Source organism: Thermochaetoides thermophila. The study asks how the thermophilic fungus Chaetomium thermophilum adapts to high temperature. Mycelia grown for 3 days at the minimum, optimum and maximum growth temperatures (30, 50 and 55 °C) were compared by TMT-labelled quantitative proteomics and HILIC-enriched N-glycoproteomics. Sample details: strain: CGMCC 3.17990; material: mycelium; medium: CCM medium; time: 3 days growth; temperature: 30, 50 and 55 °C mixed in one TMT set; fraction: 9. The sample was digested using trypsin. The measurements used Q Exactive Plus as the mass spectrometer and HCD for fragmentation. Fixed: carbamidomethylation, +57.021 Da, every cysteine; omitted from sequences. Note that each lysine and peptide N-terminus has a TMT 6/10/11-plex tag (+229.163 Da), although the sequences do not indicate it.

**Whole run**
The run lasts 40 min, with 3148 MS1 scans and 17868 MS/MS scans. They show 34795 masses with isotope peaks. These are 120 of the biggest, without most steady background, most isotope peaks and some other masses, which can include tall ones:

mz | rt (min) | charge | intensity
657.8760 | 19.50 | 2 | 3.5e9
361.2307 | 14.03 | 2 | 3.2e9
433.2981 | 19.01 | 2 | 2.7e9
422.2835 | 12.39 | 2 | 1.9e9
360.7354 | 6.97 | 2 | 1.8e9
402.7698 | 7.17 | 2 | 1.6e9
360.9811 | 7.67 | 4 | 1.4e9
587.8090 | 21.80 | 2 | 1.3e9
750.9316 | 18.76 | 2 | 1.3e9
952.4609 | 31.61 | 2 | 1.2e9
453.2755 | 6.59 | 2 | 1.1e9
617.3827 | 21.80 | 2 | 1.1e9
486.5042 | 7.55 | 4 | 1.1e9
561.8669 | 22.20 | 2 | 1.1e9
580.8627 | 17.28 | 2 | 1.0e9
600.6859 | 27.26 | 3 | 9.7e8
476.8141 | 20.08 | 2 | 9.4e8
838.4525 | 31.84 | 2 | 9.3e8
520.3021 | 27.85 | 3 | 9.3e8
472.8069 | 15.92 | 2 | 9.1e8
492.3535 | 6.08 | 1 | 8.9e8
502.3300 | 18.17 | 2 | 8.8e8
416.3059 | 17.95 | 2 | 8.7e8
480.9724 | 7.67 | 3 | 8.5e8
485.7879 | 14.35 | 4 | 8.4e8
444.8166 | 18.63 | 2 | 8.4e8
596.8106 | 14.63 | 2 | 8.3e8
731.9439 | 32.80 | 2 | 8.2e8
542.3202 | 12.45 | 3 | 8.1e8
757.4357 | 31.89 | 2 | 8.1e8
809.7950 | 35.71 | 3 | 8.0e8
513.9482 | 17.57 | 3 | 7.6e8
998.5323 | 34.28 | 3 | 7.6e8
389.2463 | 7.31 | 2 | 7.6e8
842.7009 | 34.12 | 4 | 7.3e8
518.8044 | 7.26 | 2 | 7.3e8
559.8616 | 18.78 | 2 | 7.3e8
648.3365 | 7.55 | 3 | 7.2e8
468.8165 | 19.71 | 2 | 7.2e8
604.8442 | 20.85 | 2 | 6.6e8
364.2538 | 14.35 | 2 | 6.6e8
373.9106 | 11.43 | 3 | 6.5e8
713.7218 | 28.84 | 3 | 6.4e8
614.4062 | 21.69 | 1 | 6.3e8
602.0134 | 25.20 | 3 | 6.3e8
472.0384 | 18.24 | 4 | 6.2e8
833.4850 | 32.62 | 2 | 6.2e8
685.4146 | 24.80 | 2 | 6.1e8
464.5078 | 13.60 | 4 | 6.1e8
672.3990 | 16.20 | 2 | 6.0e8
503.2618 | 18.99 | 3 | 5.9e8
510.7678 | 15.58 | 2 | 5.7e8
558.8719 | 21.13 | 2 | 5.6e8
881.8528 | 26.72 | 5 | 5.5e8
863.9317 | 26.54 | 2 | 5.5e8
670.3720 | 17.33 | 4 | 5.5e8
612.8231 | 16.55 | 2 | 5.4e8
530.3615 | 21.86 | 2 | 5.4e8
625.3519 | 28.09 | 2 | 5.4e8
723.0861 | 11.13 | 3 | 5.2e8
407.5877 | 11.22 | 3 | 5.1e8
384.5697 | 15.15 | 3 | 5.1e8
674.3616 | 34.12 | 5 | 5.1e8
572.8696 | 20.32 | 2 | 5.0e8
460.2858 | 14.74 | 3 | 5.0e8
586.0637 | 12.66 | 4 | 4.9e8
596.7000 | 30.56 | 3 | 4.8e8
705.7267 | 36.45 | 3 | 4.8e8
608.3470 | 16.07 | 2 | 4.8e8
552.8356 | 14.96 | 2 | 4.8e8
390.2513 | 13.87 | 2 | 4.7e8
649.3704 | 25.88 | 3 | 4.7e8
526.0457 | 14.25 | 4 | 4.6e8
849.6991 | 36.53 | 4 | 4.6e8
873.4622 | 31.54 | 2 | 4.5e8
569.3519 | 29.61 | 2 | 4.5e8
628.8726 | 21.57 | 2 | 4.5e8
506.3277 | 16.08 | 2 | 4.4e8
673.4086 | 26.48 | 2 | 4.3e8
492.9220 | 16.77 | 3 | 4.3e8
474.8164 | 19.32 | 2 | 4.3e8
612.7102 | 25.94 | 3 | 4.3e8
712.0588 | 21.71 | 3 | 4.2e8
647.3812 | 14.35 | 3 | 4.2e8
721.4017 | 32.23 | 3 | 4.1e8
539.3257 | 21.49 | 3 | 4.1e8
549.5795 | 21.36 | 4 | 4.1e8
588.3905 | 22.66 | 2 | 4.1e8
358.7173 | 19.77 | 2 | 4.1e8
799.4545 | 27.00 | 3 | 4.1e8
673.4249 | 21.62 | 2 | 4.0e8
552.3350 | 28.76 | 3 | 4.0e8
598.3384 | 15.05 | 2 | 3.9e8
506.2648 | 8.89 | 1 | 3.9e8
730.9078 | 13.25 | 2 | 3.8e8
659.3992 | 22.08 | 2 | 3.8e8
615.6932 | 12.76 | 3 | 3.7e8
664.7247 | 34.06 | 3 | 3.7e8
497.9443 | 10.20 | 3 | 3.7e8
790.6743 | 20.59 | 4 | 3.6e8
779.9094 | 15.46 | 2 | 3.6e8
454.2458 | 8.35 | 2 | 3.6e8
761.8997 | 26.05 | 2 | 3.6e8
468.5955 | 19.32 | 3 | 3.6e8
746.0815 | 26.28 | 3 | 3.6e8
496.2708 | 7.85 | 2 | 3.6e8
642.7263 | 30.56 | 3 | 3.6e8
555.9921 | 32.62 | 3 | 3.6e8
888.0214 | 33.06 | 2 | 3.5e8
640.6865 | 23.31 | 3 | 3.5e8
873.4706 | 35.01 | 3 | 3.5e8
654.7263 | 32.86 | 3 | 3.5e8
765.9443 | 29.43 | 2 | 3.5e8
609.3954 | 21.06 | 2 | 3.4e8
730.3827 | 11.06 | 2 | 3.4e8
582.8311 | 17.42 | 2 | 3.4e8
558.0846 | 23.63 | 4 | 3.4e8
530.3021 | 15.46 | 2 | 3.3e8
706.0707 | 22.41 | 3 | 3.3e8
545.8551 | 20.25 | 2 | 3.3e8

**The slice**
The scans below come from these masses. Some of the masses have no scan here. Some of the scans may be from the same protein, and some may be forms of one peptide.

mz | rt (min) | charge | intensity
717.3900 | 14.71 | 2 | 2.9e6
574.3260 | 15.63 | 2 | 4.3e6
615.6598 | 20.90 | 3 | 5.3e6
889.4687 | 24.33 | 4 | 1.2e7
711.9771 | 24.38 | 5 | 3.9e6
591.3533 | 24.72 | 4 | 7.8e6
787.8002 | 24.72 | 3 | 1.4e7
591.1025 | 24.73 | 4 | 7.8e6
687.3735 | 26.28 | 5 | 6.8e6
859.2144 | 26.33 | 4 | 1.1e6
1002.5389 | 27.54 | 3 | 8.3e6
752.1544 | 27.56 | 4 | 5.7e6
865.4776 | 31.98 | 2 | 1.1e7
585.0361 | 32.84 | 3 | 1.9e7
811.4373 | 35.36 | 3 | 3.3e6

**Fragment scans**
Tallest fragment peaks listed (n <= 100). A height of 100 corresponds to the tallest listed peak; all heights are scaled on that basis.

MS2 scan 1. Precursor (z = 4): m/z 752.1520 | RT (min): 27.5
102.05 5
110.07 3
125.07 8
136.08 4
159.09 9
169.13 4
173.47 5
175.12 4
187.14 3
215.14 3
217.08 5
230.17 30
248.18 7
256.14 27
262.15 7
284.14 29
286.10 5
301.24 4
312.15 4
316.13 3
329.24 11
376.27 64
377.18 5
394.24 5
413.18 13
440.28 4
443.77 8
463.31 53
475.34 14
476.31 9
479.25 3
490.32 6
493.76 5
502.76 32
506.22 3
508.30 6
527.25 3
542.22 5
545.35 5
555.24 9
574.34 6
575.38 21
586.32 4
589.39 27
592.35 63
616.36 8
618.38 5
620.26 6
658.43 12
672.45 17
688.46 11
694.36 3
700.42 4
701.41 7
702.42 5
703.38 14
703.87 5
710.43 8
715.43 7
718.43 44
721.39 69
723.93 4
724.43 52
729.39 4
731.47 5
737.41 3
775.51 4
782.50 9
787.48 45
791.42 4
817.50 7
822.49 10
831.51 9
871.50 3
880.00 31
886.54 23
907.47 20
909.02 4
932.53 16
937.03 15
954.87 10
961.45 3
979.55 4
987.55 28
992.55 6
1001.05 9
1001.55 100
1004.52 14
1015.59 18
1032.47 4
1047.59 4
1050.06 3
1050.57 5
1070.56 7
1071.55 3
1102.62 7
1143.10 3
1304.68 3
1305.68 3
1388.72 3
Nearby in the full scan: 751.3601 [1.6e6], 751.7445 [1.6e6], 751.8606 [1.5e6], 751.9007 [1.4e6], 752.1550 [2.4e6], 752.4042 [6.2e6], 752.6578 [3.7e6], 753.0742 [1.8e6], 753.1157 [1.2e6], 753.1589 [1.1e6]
Sequence: VFVIEDGTKPVDGGEPWEESK (prob. 99%)
Protein: nicotinamidase (CTHT_0055280, G0SBY9, Chaetomium thermophilum)
Fragment matches:
y1: 376.27
y2: 463.31
y3: 592.35
y4: 721.39
y5: 907.47
y6: 1004.52
y6++: 502.76
b1: 329.24
b2: 476.31
b3: 575.38
b4: 688.46
b5: 817.50
b6: 932.53
b9++: 724.43
b11++: 822.49
b12++: 880.00
b14++: 937.03
b15++: 1001.55
b17++: 1143.10
y3-H2O: 574.34
y4-H2O: 703.38
y6-H2O++: 493.76
b9-H2O++: 715.43
b15-H2O++: 992.55
a1: 301.24
ES internal: 217.08
PW-CO internal: 256.14
PW internal: 284.14
PVD internal: 312.15
WE internal: 316.13
EPW internal: 413.18
EPWE internal: 542.22
PVDGGE internal: 555.24
Imm-E: 102.05
Imm-W: 159.09
intact tag: 230.17

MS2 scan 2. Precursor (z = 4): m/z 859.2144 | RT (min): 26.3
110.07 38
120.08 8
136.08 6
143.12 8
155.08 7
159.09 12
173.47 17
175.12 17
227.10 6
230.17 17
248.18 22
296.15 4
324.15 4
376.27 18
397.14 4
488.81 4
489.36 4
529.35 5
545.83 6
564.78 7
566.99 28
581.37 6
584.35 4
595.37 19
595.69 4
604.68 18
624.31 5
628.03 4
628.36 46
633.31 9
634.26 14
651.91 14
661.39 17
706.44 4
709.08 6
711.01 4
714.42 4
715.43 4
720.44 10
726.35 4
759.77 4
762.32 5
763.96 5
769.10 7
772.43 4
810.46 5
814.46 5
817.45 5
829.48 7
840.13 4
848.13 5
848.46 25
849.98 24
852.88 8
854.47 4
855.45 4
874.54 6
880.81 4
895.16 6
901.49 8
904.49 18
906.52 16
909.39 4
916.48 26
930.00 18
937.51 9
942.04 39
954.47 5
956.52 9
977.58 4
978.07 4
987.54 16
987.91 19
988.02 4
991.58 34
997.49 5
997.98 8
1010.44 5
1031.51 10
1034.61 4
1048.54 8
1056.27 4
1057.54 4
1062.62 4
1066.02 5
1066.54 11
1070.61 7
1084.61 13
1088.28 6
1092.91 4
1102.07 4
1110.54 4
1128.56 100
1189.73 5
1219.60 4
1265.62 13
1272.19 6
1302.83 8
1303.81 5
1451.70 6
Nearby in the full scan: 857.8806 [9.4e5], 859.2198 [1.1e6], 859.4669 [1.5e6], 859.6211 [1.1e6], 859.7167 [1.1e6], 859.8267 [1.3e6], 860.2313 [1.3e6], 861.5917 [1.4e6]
Sequence: KLFEGGVLHSGDLAVWHPDGSIQIQDR selected as M+1 (prob. 99%)
Protein: Uncharacterized protein (CTHT_0070380, G0SHK7, Chaetomium thermophilum)
Fragment matches:
y1: 175.12
y6: 772.43
y8: 916.48
y9: 1031.51
y10: 1128.56
y10++: 564.78
y11: 1265.62
y11++: 633.31
y12: 1451.70
y12++: 726.35
y18++: 997.49
y19++: 1066.02
y19+++: 711.01
b4++: 488.81
b6++: 545.83
b7: 1189.73
b7++: 595.37
b8++: 651.91
b9++: 720.44
b10++: 763.96
b12++: 849.98
b12+++: 566.99
b13++: 906.52
b13+++: 604.68
b14++: 942.04
b14+++: 628.36
b15++: 991.58
b15+++: 661.39
b16++: 1084.61
b17+++: 769.10
y10-H2O: 1110.54
y11-H2O++: 624.31
prec-H2O++++: 854.47
WH-CO internal: 296.15
WH internal: 324.15
HSGD internal: 397.14
Imm-H: 110.07
Imm-F: 120.08
Imm-W: 159.09
intact tag: 230.17
y18++ M+1: 997.98

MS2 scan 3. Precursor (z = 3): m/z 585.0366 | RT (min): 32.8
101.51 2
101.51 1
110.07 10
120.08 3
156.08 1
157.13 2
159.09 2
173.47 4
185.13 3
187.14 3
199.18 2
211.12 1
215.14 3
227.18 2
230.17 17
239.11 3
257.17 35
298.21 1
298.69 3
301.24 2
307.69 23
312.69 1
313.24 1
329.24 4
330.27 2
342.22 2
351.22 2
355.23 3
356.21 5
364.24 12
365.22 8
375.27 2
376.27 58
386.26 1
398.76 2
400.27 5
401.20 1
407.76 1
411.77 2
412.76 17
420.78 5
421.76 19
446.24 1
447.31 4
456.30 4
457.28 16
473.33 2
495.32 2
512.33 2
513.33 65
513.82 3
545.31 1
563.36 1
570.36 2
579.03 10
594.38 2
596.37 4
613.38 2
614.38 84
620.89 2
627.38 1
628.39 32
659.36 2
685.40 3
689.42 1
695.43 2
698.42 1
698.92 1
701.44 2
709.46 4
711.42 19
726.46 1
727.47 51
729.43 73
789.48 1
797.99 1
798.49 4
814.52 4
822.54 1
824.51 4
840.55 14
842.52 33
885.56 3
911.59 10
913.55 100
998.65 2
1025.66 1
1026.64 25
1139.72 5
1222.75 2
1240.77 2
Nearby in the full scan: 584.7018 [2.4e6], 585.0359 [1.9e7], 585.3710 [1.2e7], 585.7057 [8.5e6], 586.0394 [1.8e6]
Sequence: VALDTLAILTHK (prob. 99%)
Protein: ARID domain-containing protein (CTHT_0020070, G0S385, Chaetomium thermophilum)
Fragment matches:
y1: 376.27
y2: 513.33
y2++: 257.17
y3: 614.38
y3++: 307.69
y4: 727.47
y4++: 364.24
y5: 840.55
y5++: 420.78
y6: 911.59
y6++: 456.30
y8++: 563.36
b1: 329.24
b2: 400.27
b4: 628.39
b5: 729.43
b6: 842.52
b7: 913.55
b8: 1026.64
b9: 1139.72
b10: 1240.77
b11++: 689.42
y2-H2O: 495.32
y3-H2O: 596.37
y3-H2O++: 298.69
y4-H2O: 709.46
y4-H2O++: 355.23
y5-H2O: 822.54
y5-H2O++: 411.77
b5-H2O: 711.42
b6-H2O: 824.51
b10-H2O: 1222.75
a1: 301.24
a5: 701.44
a6: 814.52
a7: 885.56
a8: 998.65
prec-H2O+++: 579.03
AL-CO internal: 157.13
AL internal: 185.13
TL-CO internal: 187.14
IL-CO internal: 199.18
TH-CO internal: 211.12
TL internal: 215.14
IL internal: 227.18
TH internal: 239.11
LAI internal: 298.21
ALDT internal: 401.20
Imm-H: 110.07
intact tag: 230.17

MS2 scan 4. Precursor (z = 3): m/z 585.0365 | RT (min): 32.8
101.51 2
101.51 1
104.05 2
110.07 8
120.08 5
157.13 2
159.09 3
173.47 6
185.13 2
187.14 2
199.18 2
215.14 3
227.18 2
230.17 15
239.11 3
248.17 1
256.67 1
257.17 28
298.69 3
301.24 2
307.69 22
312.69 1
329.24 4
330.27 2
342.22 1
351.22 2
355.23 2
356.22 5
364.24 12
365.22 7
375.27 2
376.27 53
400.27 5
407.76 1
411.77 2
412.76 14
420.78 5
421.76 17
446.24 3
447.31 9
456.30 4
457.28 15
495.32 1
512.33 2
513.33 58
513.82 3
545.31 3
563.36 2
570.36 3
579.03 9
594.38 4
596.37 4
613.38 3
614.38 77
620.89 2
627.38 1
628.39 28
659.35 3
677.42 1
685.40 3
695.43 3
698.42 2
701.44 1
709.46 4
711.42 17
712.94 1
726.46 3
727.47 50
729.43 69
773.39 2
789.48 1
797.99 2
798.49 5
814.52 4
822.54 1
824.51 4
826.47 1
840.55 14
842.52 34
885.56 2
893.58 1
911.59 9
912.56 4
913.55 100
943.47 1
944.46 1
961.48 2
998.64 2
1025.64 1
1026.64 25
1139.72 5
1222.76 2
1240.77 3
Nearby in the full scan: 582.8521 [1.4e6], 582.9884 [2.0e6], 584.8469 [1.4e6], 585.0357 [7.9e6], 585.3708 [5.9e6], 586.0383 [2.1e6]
Same precursor as scan 3 and at about the same time. The peaks in common include scan 3's y3++, y4, y4++, y5, y5++, y6, y6++ and y8++.
Sequence: VALDTLAILTHK (prob. 99%)
Protein: ARID domain-containing protein (CTHT_0020070, G0S385, Chaetomium thermophilum)
Fragment matches:
y1: 376.27
y2: 513.33
y2++: 257.17
y3: 614.38
y3++: 307.69
y4: 727.47
y4++: 364.24
y5: 840.55
y5++: 420.78
y6: 911.59
y6++: 456.30
y8++: 563.36
y10++: 677.42
y11++: 712.94
b1: 329.24
b2: 400.27
b4: 628.39
b5: 729.43
b6: 842.52
b7: 913.55
b8: 1026.64
b9: 1139.72
b10: 1240.77
y2-H2O: 495.32
y3-H2O: 596.37
y3-H2O++: 298.69
y4-H2O: 709.46
y4-H2O++: 355.23
y5-H2O: 822.54
y5-H2O++: 411.77
y6-H2O: 893.58
b5-H2O: 711.42
b6-H2O: 824.51
b10-H2O: 1222.76
a1: 301.24
a5: 701.44
a6: 814.52
a7: 885.56
a8: 998.64
prec-H2O+++: 579.03
AL-CO internal: 157.13
AL internal: 185.13
TL-CO internal: 187.14
IL-CO internal: 199.18
TL internal: 215.14
IL internal: 227.18
TH internal: 239.11
Imm-H: 110.07
intact tag: 230.17

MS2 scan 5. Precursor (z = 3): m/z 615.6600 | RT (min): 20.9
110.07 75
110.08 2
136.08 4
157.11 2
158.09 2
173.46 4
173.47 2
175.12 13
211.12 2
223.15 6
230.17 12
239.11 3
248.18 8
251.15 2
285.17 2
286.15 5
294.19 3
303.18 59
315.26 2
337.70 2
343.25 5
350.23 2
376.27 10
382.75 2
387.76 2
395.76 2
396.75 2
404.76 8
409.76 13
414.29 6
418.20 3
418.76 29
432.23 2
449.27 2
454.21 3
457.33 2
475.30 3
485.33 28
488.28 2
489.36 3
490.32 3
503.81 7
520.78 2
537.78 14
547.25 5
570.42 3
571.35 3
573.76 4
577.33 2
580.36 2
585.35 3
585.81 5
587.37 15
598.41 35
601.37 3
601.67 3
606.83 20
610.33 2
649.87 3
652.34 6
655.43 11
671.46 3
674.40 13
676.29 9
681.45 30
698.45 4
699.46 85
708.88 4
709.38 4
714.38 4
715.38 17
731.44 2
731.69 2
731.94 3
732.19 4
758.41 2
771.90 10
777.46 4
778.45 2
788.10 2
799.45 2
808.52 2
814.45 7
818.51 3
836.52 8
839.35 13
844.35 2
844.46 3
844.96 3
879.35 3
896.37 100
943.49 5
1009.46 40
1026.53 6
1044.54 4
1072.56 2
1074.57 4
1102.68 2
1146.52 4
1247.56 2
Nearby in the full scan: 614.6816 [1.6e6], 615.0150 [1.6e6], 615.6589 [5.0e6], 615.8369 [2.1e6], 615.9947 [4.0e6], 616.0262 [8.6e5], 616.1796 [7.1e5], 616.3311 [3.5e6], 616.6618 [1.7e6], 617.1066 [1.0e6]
Sequence: IAAITHIGYEEDQR (prob. 99%)
Protein: 5'-nucleotidase-like protein (CTHT_0072030, G0SFT2, Chaetomium thermophilum)
Fragment matches:
y1: 175.12
y2: 303.18
y3: 418.20
y4: 547.25
y5: 676.29
y6: 839.35
y7: 896.37
y8: 1009.46
y9: 1146.52
y9++: 573.76
y10: 1247.56
b1: 343.25
b2: 414.29
b3: 485.33
b4: 598.41
b5: 699.46
b6: 836.52
b6++: 418.76
b7++: 475.30
b8++: 503.81
b9++: 585.35
b10++: 649.87
b12++: 771.90
y1-H2O: 157.11
y1-NH3: 158.09
y2-H2O: 285.17
y2-NH3: 286.15
y7-NH3: 879.35
b5-H2O: 681.45
b6-H2O: 818.51
b6-H2O++: 409.76
a1: 315.26
a3: 457.33
a4: 570.42
a5: 671.46
a6: 808.52
TH-CO internal: 211.12
HI-CO internal: 223.15
TH internal: 239.11
HI internal: 251.15
Imm-H: 110.07
Imm-Y: 136.08
intact tag: 230.17

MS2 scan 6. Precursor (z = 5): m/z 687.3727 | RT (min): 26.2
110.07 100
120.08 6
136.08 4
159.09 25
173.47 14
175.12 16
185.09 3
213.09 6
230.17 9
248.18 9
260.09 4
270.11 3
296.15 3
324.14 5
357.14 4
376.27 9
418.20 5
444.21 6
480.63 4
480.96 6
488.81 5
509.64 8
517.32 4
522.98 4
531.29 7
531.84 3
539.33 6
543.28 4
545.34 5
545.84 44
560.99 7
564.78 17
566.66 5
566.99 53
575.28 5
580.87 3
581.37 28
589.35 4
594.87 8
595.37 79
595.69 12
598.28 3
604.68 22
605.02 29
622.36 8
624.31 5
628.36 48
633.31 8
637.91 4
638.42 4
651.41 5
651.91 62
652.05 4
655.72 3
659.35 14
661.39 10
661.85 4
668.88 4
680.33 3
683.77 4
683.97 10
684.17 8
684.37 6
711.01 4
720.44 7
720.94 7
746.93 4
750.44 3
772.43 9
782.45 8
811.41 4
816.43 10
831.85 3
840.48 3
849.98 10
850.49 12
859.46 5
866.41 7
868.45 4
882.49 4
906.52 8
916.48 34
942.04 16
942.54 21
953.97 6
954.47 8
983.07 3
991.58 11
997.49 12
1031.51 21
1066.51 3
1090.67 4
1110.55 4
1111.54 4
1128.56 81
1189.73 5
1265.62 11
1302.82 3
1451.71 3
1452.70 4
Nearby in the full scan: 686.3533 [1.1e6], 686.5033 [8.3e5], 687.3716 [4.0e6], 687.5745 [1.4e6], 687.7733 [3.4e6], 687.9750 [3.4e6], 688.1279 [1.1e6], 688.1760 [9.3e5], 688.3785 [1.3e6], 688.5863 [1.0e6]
Sequence: KLFEGGVLHSGDLAVWHPDGSIQIQDR (prob. 99%)
Protein: Uncharacterized protein (CTHT_0070380, G0SHK7, Chaetomium thermophilum)
Fragment matches:
y1: 175.12
y3: 418.20
y4: 531.29
y5: 659.35
y6: 772.43
y7: 859.46
y8: 916.48
y9: 1031.51
y10: 1128.56
y10++: 564.78
y11: 1265.62
y11++: 633.31
y12: 1451.71
y14++: 811.41
y17++: 953.97
y18++: 997.49
y19+++: 711.01
b4++: 488.81
b5++: 517.32
b6: 1090.67
b6++: 545.84
b7: 1189.73
b7++: 595.37
b8: 1302.82
b8++: 651.91
b9++: 720.44
b9+++: 480.63
b10+++: 509.64
b12++: 849.98
b12+++: 566.99
b13++: 906.52
b13+++: 604.68
b14++: 942.04
b14+++: 628.36
b15++: 991.58
b15+++: 661.39
y10-H2O: 1110.55
y10-NH3: 1111.54
y11-H2O++: 624.31
b15-NH3++: 983.07
prec-H2O^5: 683.77
prec-NH3^5: 683.97
PD-CO internal: 185.09
PD internal: 213.09
SGD internal: 260.09
PDG internal: 270.11
WH-CO internal: 296.15
WH internal: 324.14
PDGS internal: 357.14
PDGSIQ internal: 598.28
Imm-H: 110.07
Imm-F: 120.08
Imm-W: 159.09
intact tag: 230.17
b9+++ M+1: 480.96
b13+++ M+1: 605.02
prec-NH3^5 M+1: 684.17
prec-NH3^5 M+2: 684.37
b9++ M+1: 720.94
b12++ M+1: 850.49
b14++ M+1: 942.54
y17++ M+1: 954.47
y12 M+1: 1452.70

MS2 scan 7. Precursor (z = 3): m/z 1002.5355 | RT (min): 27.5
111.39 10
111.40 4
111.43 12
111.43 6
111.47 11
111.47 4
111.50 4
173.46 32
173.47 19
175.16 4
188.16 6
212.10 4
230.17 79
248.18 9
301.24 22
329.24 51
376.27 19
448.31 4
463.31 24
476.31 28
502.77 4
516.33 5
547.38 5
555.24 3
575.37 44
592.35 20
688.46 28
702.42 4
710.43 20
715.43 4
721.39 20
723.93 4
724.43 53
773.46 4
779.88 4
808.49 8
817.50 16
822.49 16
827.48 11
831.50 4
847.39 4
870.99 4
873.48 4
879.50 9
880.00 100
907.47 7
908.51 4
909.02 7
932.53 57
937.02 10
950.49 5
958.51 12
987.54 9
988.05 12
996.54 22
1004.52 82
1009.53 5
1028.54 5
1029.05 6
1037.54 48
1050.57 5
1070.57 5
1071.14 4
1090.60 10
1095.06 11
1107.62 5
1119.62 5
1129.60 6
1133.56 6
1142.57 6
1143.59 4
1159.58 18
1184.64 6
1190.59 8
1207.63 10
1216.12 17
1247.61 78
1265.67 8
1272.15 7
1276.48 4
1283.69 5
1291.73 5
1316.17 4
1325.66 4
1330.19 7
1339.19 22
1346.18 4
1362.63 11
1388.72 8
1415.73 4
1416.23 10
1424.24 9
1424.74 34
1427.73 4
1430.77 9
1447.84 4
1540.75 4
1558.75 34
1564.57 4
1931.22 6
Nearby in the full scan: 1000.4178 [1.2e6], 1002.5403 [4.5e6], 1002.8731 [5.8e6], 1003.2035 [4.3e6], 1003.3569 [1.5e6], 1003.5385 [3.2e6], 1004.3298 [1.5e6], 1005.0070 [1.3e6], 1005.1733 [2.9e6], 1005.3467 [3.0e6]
Same neutral mass as scan 1, in a different charge state and at about the same time. Shared peaks include scan 1's b14++, y1, y2, y3, y4, y5, y6 and y6++.
Sequence: VFVIEDGTKPVDGGEPWEESK (prob. 99%)
Protein: nicotinamidase (CTHT_0055280, G0SBY9, Chaetomium thermophilum)
Fragment matches:
y1: 376.27
y2: 463.31
y3: 592.35
y4: 721.39
y5: 907.47
y6: 1004.52
y6++: 502.77
y7: 1133.56
y8: 1190.59
y9: 1247.61
y10: 1362.63
y12: 1558.75
y12++: 779.88
y13++: 958.51
y15++: 1037.54
y16++: 1095.06
y17++: 1159.58
y18++: 1216.12
y20++: 1339.19
b1: 329.24
b2: 476.31
b3: 575.37
b4: 688.46
b5: 817.50
b6: 932.53
b8: 1090.60
b9: 1447.84
b9++: 724.43
b11++: 822.49
b12++: 880.00
b13++: 908.51
b14++: 937.02
b18++: 1207.63
b19++: 1272.15
y12-H2O: 1540.75
y15-H2O++: 1028.54
y20-H2O++: 1330.19
b9-H2O++: 715.43
b12-H2O++: 870.99
a1: 301.24
a2: 448.31
a3: 547.38
prec-H2O+++: 996.54
GTK internal: 516.33
PVDGGE internal: 555.24
intact tag: 230.17
b13++ M+1: 909.02
y15-H2O++ M+1: 1029.05

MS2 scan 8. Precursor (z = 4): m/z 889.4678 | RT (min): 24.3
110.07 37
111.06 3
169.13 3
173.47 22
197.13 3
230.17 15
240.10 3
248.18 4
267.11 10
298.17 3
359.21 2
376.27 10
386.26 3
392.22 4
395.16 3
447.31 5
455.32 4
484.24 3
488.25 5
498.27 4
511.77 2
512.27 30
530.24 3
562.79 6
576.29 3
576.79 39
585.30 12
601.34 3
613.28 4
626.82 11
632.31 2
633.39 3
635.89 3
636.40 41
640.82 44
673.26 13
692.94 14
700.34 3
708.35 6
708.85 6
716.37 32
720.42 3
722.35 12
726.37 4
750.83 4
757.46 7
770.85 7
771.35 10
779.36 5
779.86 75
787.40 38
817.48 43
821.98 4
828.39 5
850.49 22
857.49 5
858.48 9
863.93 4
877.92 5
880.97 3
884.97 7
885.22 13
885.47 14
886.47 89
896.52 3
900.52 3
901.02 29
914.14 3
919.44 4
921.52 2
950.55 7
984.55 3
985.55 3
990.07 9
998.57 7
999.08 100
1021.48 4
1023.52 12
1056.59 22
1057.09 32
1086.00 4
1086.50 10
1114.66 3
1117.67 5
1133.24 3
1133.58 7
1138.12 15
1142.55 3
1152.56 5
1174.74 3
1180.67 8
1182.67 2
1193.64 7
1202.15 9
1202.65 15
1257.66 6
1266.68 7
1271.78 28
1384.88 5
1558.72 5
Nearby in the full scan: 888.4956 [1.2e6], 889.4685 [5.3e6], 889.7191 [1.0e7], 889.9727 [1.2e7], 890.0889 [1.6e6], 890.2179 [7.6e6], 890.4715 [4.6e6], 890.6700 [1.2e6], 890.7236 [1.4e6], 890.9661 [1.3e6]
Sequence: EEIDAVHEQYDPVTGEELPKPSWAK (prob. 99%)
Protein: Uncharacterized protein (CTHT_0018780, G0S2X0, Chaetomium thermophilum)
Fragment matches:
y1: 376.27
y2: 447.31
y3: 633.39
y4: 720.42
y5: 817.48
y6: 1174.74
y7: 1271.78
y7++: 636.40
y8: 1384.88
y8++: 692.94
y9++: 757.46
y10++: 821.98
y11++: 850.49
y12++: 901.02
y13++: 950.55
y14++: 999.08
y15++: 1056.59
y16++: 1138.12
y17++: 1202.15
y18++: 1266.68
b1: 359.21
b2: 488.25
b3: 601.34
b4: 716.37
b5: 787.40
b6: 886.47
b7: 1023.52
b7++: 512.27
b8: 1152.56
b8++: 576.79
b9++: 640.82
b10++: 722.35
b11: 1558.72
b11++: 779.86
b12++: 828.39
b13++: 877.92
b16++: 1021.48
b17++: 1086.00
b18++: 1142.55
y14-H2O++: 990.07
y17-NH3++: 1193.64
y18-H2O++: 1257.66
b9-NH3++: 632.31
b11-H2O++: 770.85
b11-NH3++: 771.35
b14-H2O++: 919.44
a6: 858.48
prec-H2O++++: 884.97
prec-NH3++++: 885.22
PV-CO internal: 169.13
PV internal: 197.13
HE internal: 267.11
PVT internal: 298.17
HEQ internal: 395.16
PK internal: 455.32
PVTGE internal: 484.24
PVTGEE internal: 613.28
PKPSWA internal: 896.52
Imm-H: 110.07
intact tag: 230.17
prec-NH3++++ M+1: 885.47
y15++ M+1: 1057.09
b17++ M+1: 1086.50
y17++ M+1: 1202.65

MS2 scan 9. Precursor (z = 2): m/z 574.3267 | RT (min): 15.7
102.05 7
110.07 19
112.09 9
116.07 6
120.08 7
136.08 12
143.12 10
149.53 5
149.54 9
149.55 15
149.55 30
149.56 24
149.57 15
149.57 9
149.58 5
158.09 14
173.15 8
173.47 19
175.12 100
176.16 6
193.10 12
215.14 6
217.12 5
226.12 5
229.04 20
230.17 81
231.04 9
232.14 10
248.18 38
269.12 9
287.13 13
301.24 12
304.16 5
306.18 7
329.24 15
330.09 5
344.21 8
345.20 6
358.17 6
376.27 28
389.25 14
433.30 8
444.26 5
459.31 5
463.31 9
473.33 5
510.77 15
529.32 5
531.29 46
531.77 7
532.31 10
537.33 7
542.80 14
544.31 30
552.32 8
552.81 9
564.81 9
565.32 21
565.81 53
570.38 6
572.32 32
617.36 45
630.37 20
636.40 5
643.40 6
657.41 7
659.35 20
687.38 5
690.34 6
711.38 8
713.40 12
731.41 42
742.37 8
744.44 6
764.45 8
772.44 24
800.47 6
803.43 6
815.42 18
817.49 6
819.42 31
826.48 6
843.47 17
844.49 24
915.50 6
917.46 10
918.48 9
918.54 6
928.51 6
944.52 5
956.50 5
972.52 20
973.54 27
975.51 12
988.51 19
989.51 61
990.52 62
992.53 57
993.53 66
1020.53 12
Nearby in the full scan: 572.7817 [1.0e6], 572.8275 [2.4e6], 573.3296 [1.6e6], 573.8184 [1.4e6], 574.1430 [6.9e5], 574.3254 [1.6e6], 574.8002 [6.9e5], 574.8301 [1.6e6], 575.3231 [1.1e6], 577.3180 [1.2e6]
Sequence: VSDVTLER (prob. 99%)
Protein: Phenol 2-monooxygenase-like protein (CTHT_0072300, G0SFV8, Chaetomium thermophilum)
Fragment matches:
y1: 175.12
y2: 304.16
y5: 617.36
y7: 819.42
b1: 329.24
b3: 531.29
b4: 630.37
b5: 731.41
b6: 844.49
b7: 973.54
y1-NH3: 158.09
y2-NH3: 287.13
b5-H2O: 713.40
b6-H2O: 826.48
a1: 301.24
prec-H2O++: 565.32
prec-NH3++: 565.81
Imm-E: 102.05
Imm-R-NH3: 112.09
intact tag: 230.17

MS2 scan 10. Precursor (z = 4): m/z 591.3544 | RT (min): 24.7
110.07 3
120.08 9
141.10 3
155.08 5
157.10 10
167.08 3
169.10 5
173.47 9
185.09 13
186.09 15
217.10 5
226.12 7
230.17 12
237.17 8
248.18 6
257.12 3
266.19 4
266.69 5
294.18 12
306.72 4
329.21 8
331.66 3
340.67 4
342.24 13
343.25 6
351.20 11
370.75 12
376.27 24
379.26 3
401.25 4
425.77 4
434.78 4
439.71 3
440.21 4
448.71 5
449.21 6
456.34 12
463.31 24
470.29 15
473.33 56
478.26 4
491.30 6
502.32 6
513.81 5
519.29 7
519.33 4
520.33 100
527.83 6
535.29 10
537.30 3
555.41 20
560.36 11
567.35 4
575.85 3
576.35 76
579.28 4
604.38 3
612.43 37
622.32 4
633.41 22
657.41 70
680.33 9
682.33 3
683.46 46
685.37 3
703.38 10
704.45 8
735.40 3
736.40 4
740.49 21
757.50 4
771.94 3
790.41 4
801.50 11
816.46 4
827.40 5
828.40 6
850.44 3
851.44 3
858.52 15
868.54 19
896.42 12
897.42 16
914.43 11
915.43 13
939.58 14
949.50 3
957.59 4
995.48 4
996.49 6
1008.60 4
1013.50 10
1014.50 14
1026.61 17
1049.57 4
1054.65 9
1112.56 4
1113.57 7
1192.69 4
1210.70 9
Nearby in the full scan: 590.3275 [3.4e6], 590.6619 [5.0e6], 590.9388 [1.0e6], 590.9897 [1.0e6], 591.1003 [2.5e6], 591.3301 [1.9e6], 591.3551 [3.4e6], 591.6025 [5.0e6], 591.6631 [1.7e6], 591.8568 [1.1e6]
Sequence: IIVGAGQASPSPPVGPALGSK selected as M+1 (prob. 99%)
Protein: Large ribosomal subunit protein uL11m (CTHT_0031410, G0S4L3, Chaetomium thermophilum)
Fragment matches:
y1: 376.27
y2: 463.31
y3: 520.33
y4: 633.41
y5: 704.45
y6: 801.50
y6++: 401.25
y7: 858.52
y8: 957.59
y9: 1054.65
y9++: 527.83
y10++: 576.35
b1: 343.25
b2: 456.34
b3: 555.41
b4: 612.43
b5: 683.46
b6: 740.49
b7: 868.54
b8: 939.58
b9: 1026.61
b11: 1210.70
y3-H2O: 502.32
y8-H2O++: 470.29
y10-H2O++: 567.35
b9-H2O: 1008.60
b11-H2O: 1192.69
PA-CO internal: 141.10
GP internal: 155.08
VG internal: 157.10
SP-H2O internal: 167.08
PA internal: 169.10
SP internal: 185.09
GQ internal: 186.09
GPA internal: 226.12
AGQ internal: 257.12
PPV internal: 294.18
PPVG internal: 351.20
PSPPV internal: 478.26
PPVGPA internal: 519.29
PSPPVG internal: 535.29
intact tag: 230.17

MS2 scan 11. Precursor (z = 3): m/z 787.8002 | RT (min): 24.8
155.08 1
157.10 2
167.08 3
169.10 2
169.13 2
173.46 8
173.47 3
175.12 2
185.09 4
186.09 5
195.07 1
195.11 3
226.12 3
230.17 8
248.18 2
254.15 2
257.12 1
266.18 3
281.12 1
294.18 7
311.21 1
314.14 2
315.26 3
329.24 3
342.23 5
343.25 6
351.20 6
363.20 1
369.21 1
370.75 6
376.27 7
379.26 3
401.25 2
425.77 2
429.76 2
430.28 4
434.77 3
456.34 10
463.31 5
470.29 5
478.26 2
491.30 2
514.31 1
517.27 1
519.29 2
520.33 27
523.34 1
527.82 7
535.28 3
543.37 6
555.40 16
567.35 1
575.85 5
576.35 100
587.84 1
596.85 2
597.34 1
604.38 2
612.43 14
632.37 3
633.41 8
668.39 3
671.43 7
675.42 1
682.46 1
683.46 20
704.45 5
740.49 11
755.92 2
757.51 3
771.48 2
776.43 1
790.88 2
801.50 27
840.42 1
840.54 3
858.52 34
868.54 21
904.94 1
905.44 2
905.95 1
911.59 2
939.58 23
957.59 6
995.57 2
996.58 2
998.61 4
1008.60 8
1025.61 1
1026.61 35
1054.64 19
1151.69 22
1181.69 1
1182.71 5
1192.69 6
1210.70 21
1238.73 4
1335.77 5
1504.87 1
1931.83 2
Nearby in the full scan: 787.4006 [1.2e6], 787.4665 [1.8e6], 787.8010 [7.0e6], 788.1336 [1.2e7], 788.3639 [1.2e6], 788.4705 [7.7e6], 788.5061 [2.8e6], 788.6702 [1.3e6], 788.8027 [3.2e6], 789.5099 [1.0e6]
Sequence: IIVGAGQASPSPPVGPALGSK (prob. 99%)
Protein: Large ribosomal subunit protein uL11m (CTHT_0031410, G0S4L3, Chaetomium thermophilum)
Fragment matches:
y1: 376.27
y2: 463.31
y3: 520.33
y4: 633.41
y5: 704.45
y6: 801.50
y6++: 401.25
y7: 858.52
y7++: 429.76
y8: 957.59
y9: 1054.64
y9++: 527.82
y10: 1151.69
y10++: 576.35
y11: 1238.73
y12: 1335.77
y12++: 668.39
b1: 343.25
b2: 456.34
b3: 555.40
b4: 612.43
b5: 683.46
b6: 740.49
b7: 868.54
b8: 939.58
b9: 1026.61
b11: 1210.70
y8-H2O++: 470.29
y10-H2O++: 567.35
b9-H2O: 1008.60
b11-H2O: 1192.69
a1: 315.26
a7: 840.54
a8: 911.59
a9: 998.61
a11: 1182.71
GP internal: 155.08
VG internal: 157.10
SP-H2O internal: 167.08
PA internal: 169.10
SP internal: 185.09
GQ internal: 186.09
PP internal: 195.11
GPA internal: 226.12
PVG internal: 254.15
AGQ internal: 257.12
PPV internal: 294.18
GAGQ internal: 314.14
PPVG internal: 351.20
PSPPV internal: 478.26
PPVGPA internal: 519.29
PSPPVG internal: 535.28
intact tag: 230.17

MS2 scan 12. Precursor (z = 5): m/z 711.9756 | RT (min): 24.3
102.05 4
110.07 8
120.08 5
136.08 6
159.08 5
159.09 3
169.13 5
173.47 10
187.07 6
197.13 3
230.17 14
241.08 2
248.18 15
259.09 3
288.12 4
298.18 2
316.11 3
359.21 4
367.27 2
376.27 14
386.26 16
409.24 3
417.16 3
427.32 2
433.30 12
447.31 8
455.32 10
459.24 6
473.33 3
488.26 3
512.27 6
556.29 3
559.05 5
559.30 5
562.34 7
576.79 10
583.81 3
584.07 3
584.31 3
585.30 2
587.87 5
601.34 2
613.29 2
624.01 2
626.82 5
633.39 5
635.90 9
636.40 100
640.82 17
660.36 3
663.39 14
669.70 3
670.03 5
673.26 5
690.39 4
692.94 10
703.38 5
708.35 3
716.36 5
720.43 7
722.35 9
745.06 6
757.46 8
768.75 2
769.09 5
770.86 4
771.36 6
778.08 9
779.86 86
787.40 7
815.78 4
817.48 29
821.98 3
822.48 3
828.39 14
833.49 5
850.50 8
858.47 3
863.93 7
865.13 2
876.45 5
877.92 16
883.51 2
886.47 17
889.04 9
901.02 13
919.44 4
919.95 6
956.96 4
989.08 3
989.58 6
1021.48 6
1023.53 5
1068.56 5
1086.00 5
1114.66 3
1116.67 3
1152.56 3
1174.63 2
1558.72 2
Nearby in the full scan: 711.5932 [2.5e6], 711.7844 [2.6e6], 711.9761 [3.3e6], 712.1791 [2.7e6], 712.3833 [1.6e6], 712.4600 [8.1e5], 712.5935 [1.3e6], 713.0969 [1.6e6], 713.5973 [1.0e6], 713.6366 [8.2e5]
Sequence: EEIDAVHEQYDPVTGEELPKPSWAK selected as M+1 (prob. 99%)
Protein: Uncharacterized protein (CTHT_0018780, G0S2X0, Chaetomium thermophilum)
Fragment matches:
y1: 376.27
y2: 447.31
y3: 633.39
y4: 720.43
y5: 817.48
y5++: 409.24
y6++: 587.87
y7++: 636.40
y8++: 692.94
y9++: 757.46
y10++: 821.98
y11++: 850.50
y12++: 901.02
b1: 359.21
b2: 488.26
b3: 601.34
b4: 716.36
b5: 787.40
b6: 886.47
b7: 1023.53
b7++: 512.27
b8: 1152.56
b8++: 576.79
b9++: 640.82
b10++: 722.35
b11: 1558.72
b11++: 779.86
b12++: 828.39
b13++: 877.92
b15++: 956.96
b16++: 1021.48
b17++: 1086.00
b11-H2O++: 770.86
b14-H2O++: 919.44
a6: 858.47
TG internal: 159.08
PV-CO internal: 169.13
DA internal: 187.07
PV internal: 197.13
EE-H2O internal: 241.08
EE internal: 259.09
TGE internal: 288.12
PVT internal: 298.18
GEE internal: 316.11
TGEE internal: 417.16
PK-CO internal: 427.32
PK internal: 455.32
PVTGEE internal: 613.29
Imm-E: 102.05
Imm-H: 110.07
Imm-Y: 136.08
Imm-W: 159.09
intact tag: 230.17
b11-H2O++ M+1: 771.36
y10++ M+1: 822.48
b14-H2O++ M+1: 919.95

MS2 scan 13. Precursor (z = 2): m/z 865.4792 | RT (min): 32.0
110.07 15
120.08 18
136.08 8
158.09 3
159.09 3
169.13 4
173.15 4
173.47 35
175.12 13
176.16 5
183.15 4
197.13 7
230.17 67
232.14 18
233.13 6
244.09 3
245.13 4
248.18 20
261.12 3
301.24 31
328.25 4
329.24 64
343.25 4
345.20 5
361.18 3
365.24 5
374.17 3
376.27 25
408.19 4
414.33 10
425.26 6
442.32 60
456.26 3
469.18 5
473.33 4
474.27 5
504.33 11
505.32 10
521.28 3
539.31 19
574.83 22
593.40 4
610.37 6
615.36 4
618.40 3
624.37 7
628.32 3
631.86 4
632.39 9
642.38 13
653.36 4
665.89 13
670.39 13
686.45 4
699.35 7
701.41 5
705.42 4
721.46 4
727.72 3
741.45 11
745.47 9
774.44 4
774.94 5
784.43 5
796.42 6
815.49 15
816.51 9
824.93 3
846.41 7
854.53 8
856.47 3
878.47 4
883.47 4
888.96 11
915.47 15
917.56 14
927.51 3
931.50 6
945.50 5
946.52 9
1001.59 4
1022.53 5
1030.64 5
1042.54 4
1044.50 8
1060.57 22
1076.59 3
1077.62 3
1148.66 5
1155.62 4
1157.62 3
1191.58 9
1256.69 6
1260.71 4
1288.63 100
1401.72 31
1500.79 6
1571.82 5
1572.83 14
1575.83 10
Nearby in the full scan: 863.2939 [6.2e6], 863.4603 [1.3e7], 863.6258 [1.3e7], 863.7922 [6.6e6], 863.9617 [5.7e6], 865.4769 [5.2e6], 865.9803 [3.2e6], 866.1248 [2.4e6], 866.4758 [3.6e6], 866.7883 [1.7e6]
Sequence: VLPFEMNPVIEGR (prob. 99%)
Protein: ARID domain-containing protein (CTHT_0020070, G0S385, Chaetomium thermophilum)
Fragment matches:
y1: 175.12
y2: 232.14
y3: 361.18
y4: 474.27
y6: 670.39
y7: 784.43
y8: 915.47
y9: 1044.50
y10: 1191.58
y11: 1288.63
y12: 1401.72
b1: 329.24
b2: 442.32
b4: 686.45
b5: 815.49
b6: 946.52
b7: 1060.57
b8: 1157.62
b9: 1256.69
y1-NH3: 158.09
y4-H2O: 456.26
y6-NH3: 653.36
a1: 301.24
a2: 414.33
prec-H2O++: 856.47
PV-CO internal: 169.13
PV internal: 197.13
PF internal: 245.13
PFE internal: 374.17
Imm-F: 120.08
intact tag: 230.17

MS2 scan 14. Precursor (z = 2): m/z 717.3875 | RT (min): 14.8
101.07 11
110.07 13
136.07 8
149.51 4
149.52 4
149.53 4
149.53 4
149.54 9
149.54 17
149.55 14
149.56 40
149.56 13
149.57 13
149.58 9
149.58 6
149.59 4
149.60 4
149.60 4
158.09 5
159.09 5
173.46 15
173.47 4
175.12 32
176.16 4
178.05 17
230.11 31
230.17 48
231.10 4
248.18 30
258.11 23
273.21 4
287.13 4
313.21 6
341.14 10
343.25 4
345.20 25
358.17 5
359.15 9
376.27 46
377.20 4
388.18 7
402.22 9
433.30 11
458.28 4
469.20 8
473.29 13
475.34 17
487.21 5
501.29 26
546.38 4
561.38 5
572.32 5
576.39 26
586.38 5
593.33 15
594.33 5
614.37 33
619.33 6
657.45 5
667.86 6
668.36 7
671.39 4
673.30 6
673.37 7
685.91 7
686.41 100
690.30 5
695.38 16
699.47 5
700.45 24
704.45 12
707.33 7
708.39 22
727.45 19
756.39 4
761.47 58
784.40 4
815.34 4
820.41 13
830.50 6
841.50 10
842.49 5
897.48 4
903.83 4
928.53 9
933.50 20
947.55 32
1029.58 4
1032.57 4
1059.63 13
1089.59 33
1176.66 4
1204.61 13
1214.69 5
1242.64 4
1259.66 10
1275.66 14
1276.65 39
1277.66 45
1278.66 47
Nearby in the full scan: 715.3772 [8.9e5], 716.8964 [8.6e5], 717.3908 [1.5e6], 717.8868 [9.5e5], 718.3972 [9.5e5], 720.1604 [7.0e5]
Sequence: DGVIINSTTER (prob. 90%)
Protein: Zinc-binding domain-containing protein (CTHT_0062850, G0SE85, Chaetomium thermophilum)
Fragment matches:
y1: 175.12
y6: 707.33
y7: 820.41
y8: 933.50
y9: 1032.57
y10: 1089.59
b1: 345.20
b2: 402.22
b3: 501.29
b4: 614.37
b5: 727.45
b6: 841.50
b7: 928.53
b8: 1029.58
b10: 1259.66
y1-NH3: 158.09
y2-NH3: 287.13
y3-NH3: 388.18
y6-NH3: 690.30
b10-NH3: 1242.64
a3: 473.29
a4: 586.38
prec-H2O++: 708.39
intact tag: 230.17

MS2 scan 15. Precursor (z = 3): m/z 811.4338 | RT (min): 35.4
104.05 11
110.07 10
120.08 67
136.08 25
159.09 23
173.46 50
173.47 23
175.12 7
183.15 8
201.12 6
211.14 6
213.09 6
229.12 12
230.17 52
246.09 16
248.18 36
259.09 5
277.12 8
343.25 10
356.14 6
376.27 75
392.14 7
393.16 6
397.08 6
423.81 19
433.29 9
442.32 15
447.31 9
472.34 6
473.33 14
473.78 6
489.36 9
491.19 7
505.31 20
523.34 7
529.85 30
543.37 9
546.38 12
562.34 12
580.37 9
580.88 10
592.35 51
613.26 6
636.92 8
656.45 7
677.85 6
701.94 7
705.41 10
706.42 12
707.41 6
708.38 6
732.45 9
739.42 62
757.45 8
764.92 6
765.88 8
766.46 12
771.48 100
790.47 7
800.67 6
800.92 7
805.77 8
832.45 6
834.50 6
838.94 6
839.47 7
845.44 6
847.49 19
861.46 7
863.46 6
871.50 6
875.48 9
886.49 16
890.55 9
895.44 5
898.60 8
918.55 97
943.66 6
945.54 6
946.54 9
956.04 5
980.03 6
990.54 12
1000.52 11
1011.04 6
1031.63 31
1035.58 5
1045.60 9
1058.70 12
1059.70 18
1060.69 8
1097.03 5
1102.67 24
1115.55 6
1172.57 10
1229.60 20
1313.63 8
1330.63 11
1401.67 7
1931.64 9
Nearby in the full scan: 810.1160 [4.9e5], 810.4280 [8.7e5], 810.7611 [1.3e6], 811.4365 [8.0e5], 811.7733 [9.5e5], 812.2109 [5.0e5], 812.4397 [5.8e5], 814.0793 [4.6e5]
Sequence: IVTLDFIATGGDNFFSEK (prob. 90%)
Protein: 5'-nucleotidase-like protein (CTHT_0072030, G0SFT2, Chaetomium thermophilum)
Fragment matches:
y1: 376.27
y2: 505.31
y3: 592.35
y4: 739.42
y5: 886.49
y6: 1000.52
y7: 1115.55
y8: 1172.57
y9: 1229.60
y10: 1330.63
y11: 1401.67
b1: 343.25
b2: 442.32
b3: 543.37
b4: 656.45
b5: 771.48
b6: 918.55
b7: 1031.63
b8: 1102.67
y10-NH3: 1313.63
a6: 890.55
prec-NH3+++: 805.77
VT internal: 201.12
LD internal: 229.12
Imm-F: 120.08
intact tag: 230.17

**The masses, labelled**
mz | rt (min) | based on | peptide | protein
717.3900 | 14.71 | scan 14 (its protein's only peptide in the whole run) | DGVIINSTTER | Zinc-binding domain-containing protein (G0SE85) (rests on one peptide)
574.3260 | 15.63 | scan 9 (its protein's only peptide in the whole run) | VSDVTLER | Phenol 2-monooxygenase-like protein (G0SFV8) (rests on one peptide)
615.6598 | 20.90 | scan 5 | IAAITHIGYEEDQR | 5'-nucleotidase-like protein (G0SFT2)
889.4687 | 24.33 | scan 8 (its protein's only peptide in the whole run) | EEIDAVHEQYDPVTGEELPKPSWAK | Uncharacterized protein (G0S2X0) (rests on one peptide)
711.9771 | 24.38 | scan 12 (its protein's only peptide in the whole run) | EEIDAVHEQYDPVTGEELPKPSWAK selected as M+1 | Uncharacterized protein (G0S2X0) (rests on one peptide)
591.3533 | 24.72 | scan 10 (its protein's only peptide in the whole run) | IIVGAGQASPSPPVGPALGSK selected as M+1 | Large ribosomal subunit protein uL11m (G0S4L3) (rests on one peptide)
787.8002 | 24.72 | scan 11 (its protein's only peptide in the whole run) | IIVGAGQASPSPPVGPALGSK | Large ribosomal subunit protein uL11m (G0S4L3) (rests on one peptide)
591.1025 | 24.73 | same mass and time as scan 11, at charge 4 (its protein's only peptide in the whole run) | IIVGAGQASPSPPVGPALGSK | Large ribosomal subunit protein uL11m (G0S4L3) (rests on one peptide)
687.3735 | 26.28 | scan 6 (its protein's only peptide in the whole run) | KLFEGGVLHSGDLAVWHPDGSIQIQDR | Uncharacterized protein (G0SHK7) (rests on one peptide)
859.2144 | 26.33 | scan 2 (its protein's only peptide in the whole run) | KLFEGGVLHSGDLAVWHPDGSIQIQDR selected as M+1 | Uncharacterized protein (G0SHK7) (rests on one peptide)
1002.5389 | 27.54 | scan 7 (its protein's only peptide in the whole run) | VFVIEDGTKPVDGGEPWEESK | nicotinamidase (G0SBY9) (rests on one peptide)
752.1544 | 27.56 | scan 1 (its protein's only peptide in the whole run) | VFVIEDGTKPVDGGEPWEESK | nicotinamidase (G0SBY9) (rests on one peptide)
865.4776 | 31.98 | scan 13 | VLPFEMNPVIEGR | ARID domain-containing protein (G0S385)
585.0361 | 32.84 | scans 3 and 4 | VALDTLAILTHK | ARID domain-containing protein (G0S385)
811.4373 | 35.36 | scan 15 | IVTLDFIATGGDNFFSEK | 5'-nucleotidase-like protein (G0SFT2)

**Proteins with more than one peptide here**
- Scans 3, 4 and 13: 2 peptides of ARID domain-containing protein (CTHT_0020070, G0S385, Chaetomium thermophilum). These scans cover residues 520-532 and 807-818 of its 1240 residues.
- Scans 5 and 15: 2 peptides of 5'-nucleotidase-like protein (CTHT_0072030, G0SFT2, Chaetomium thermophilum). These scans cover residues 227-240 and 499-516 of its 569 residues.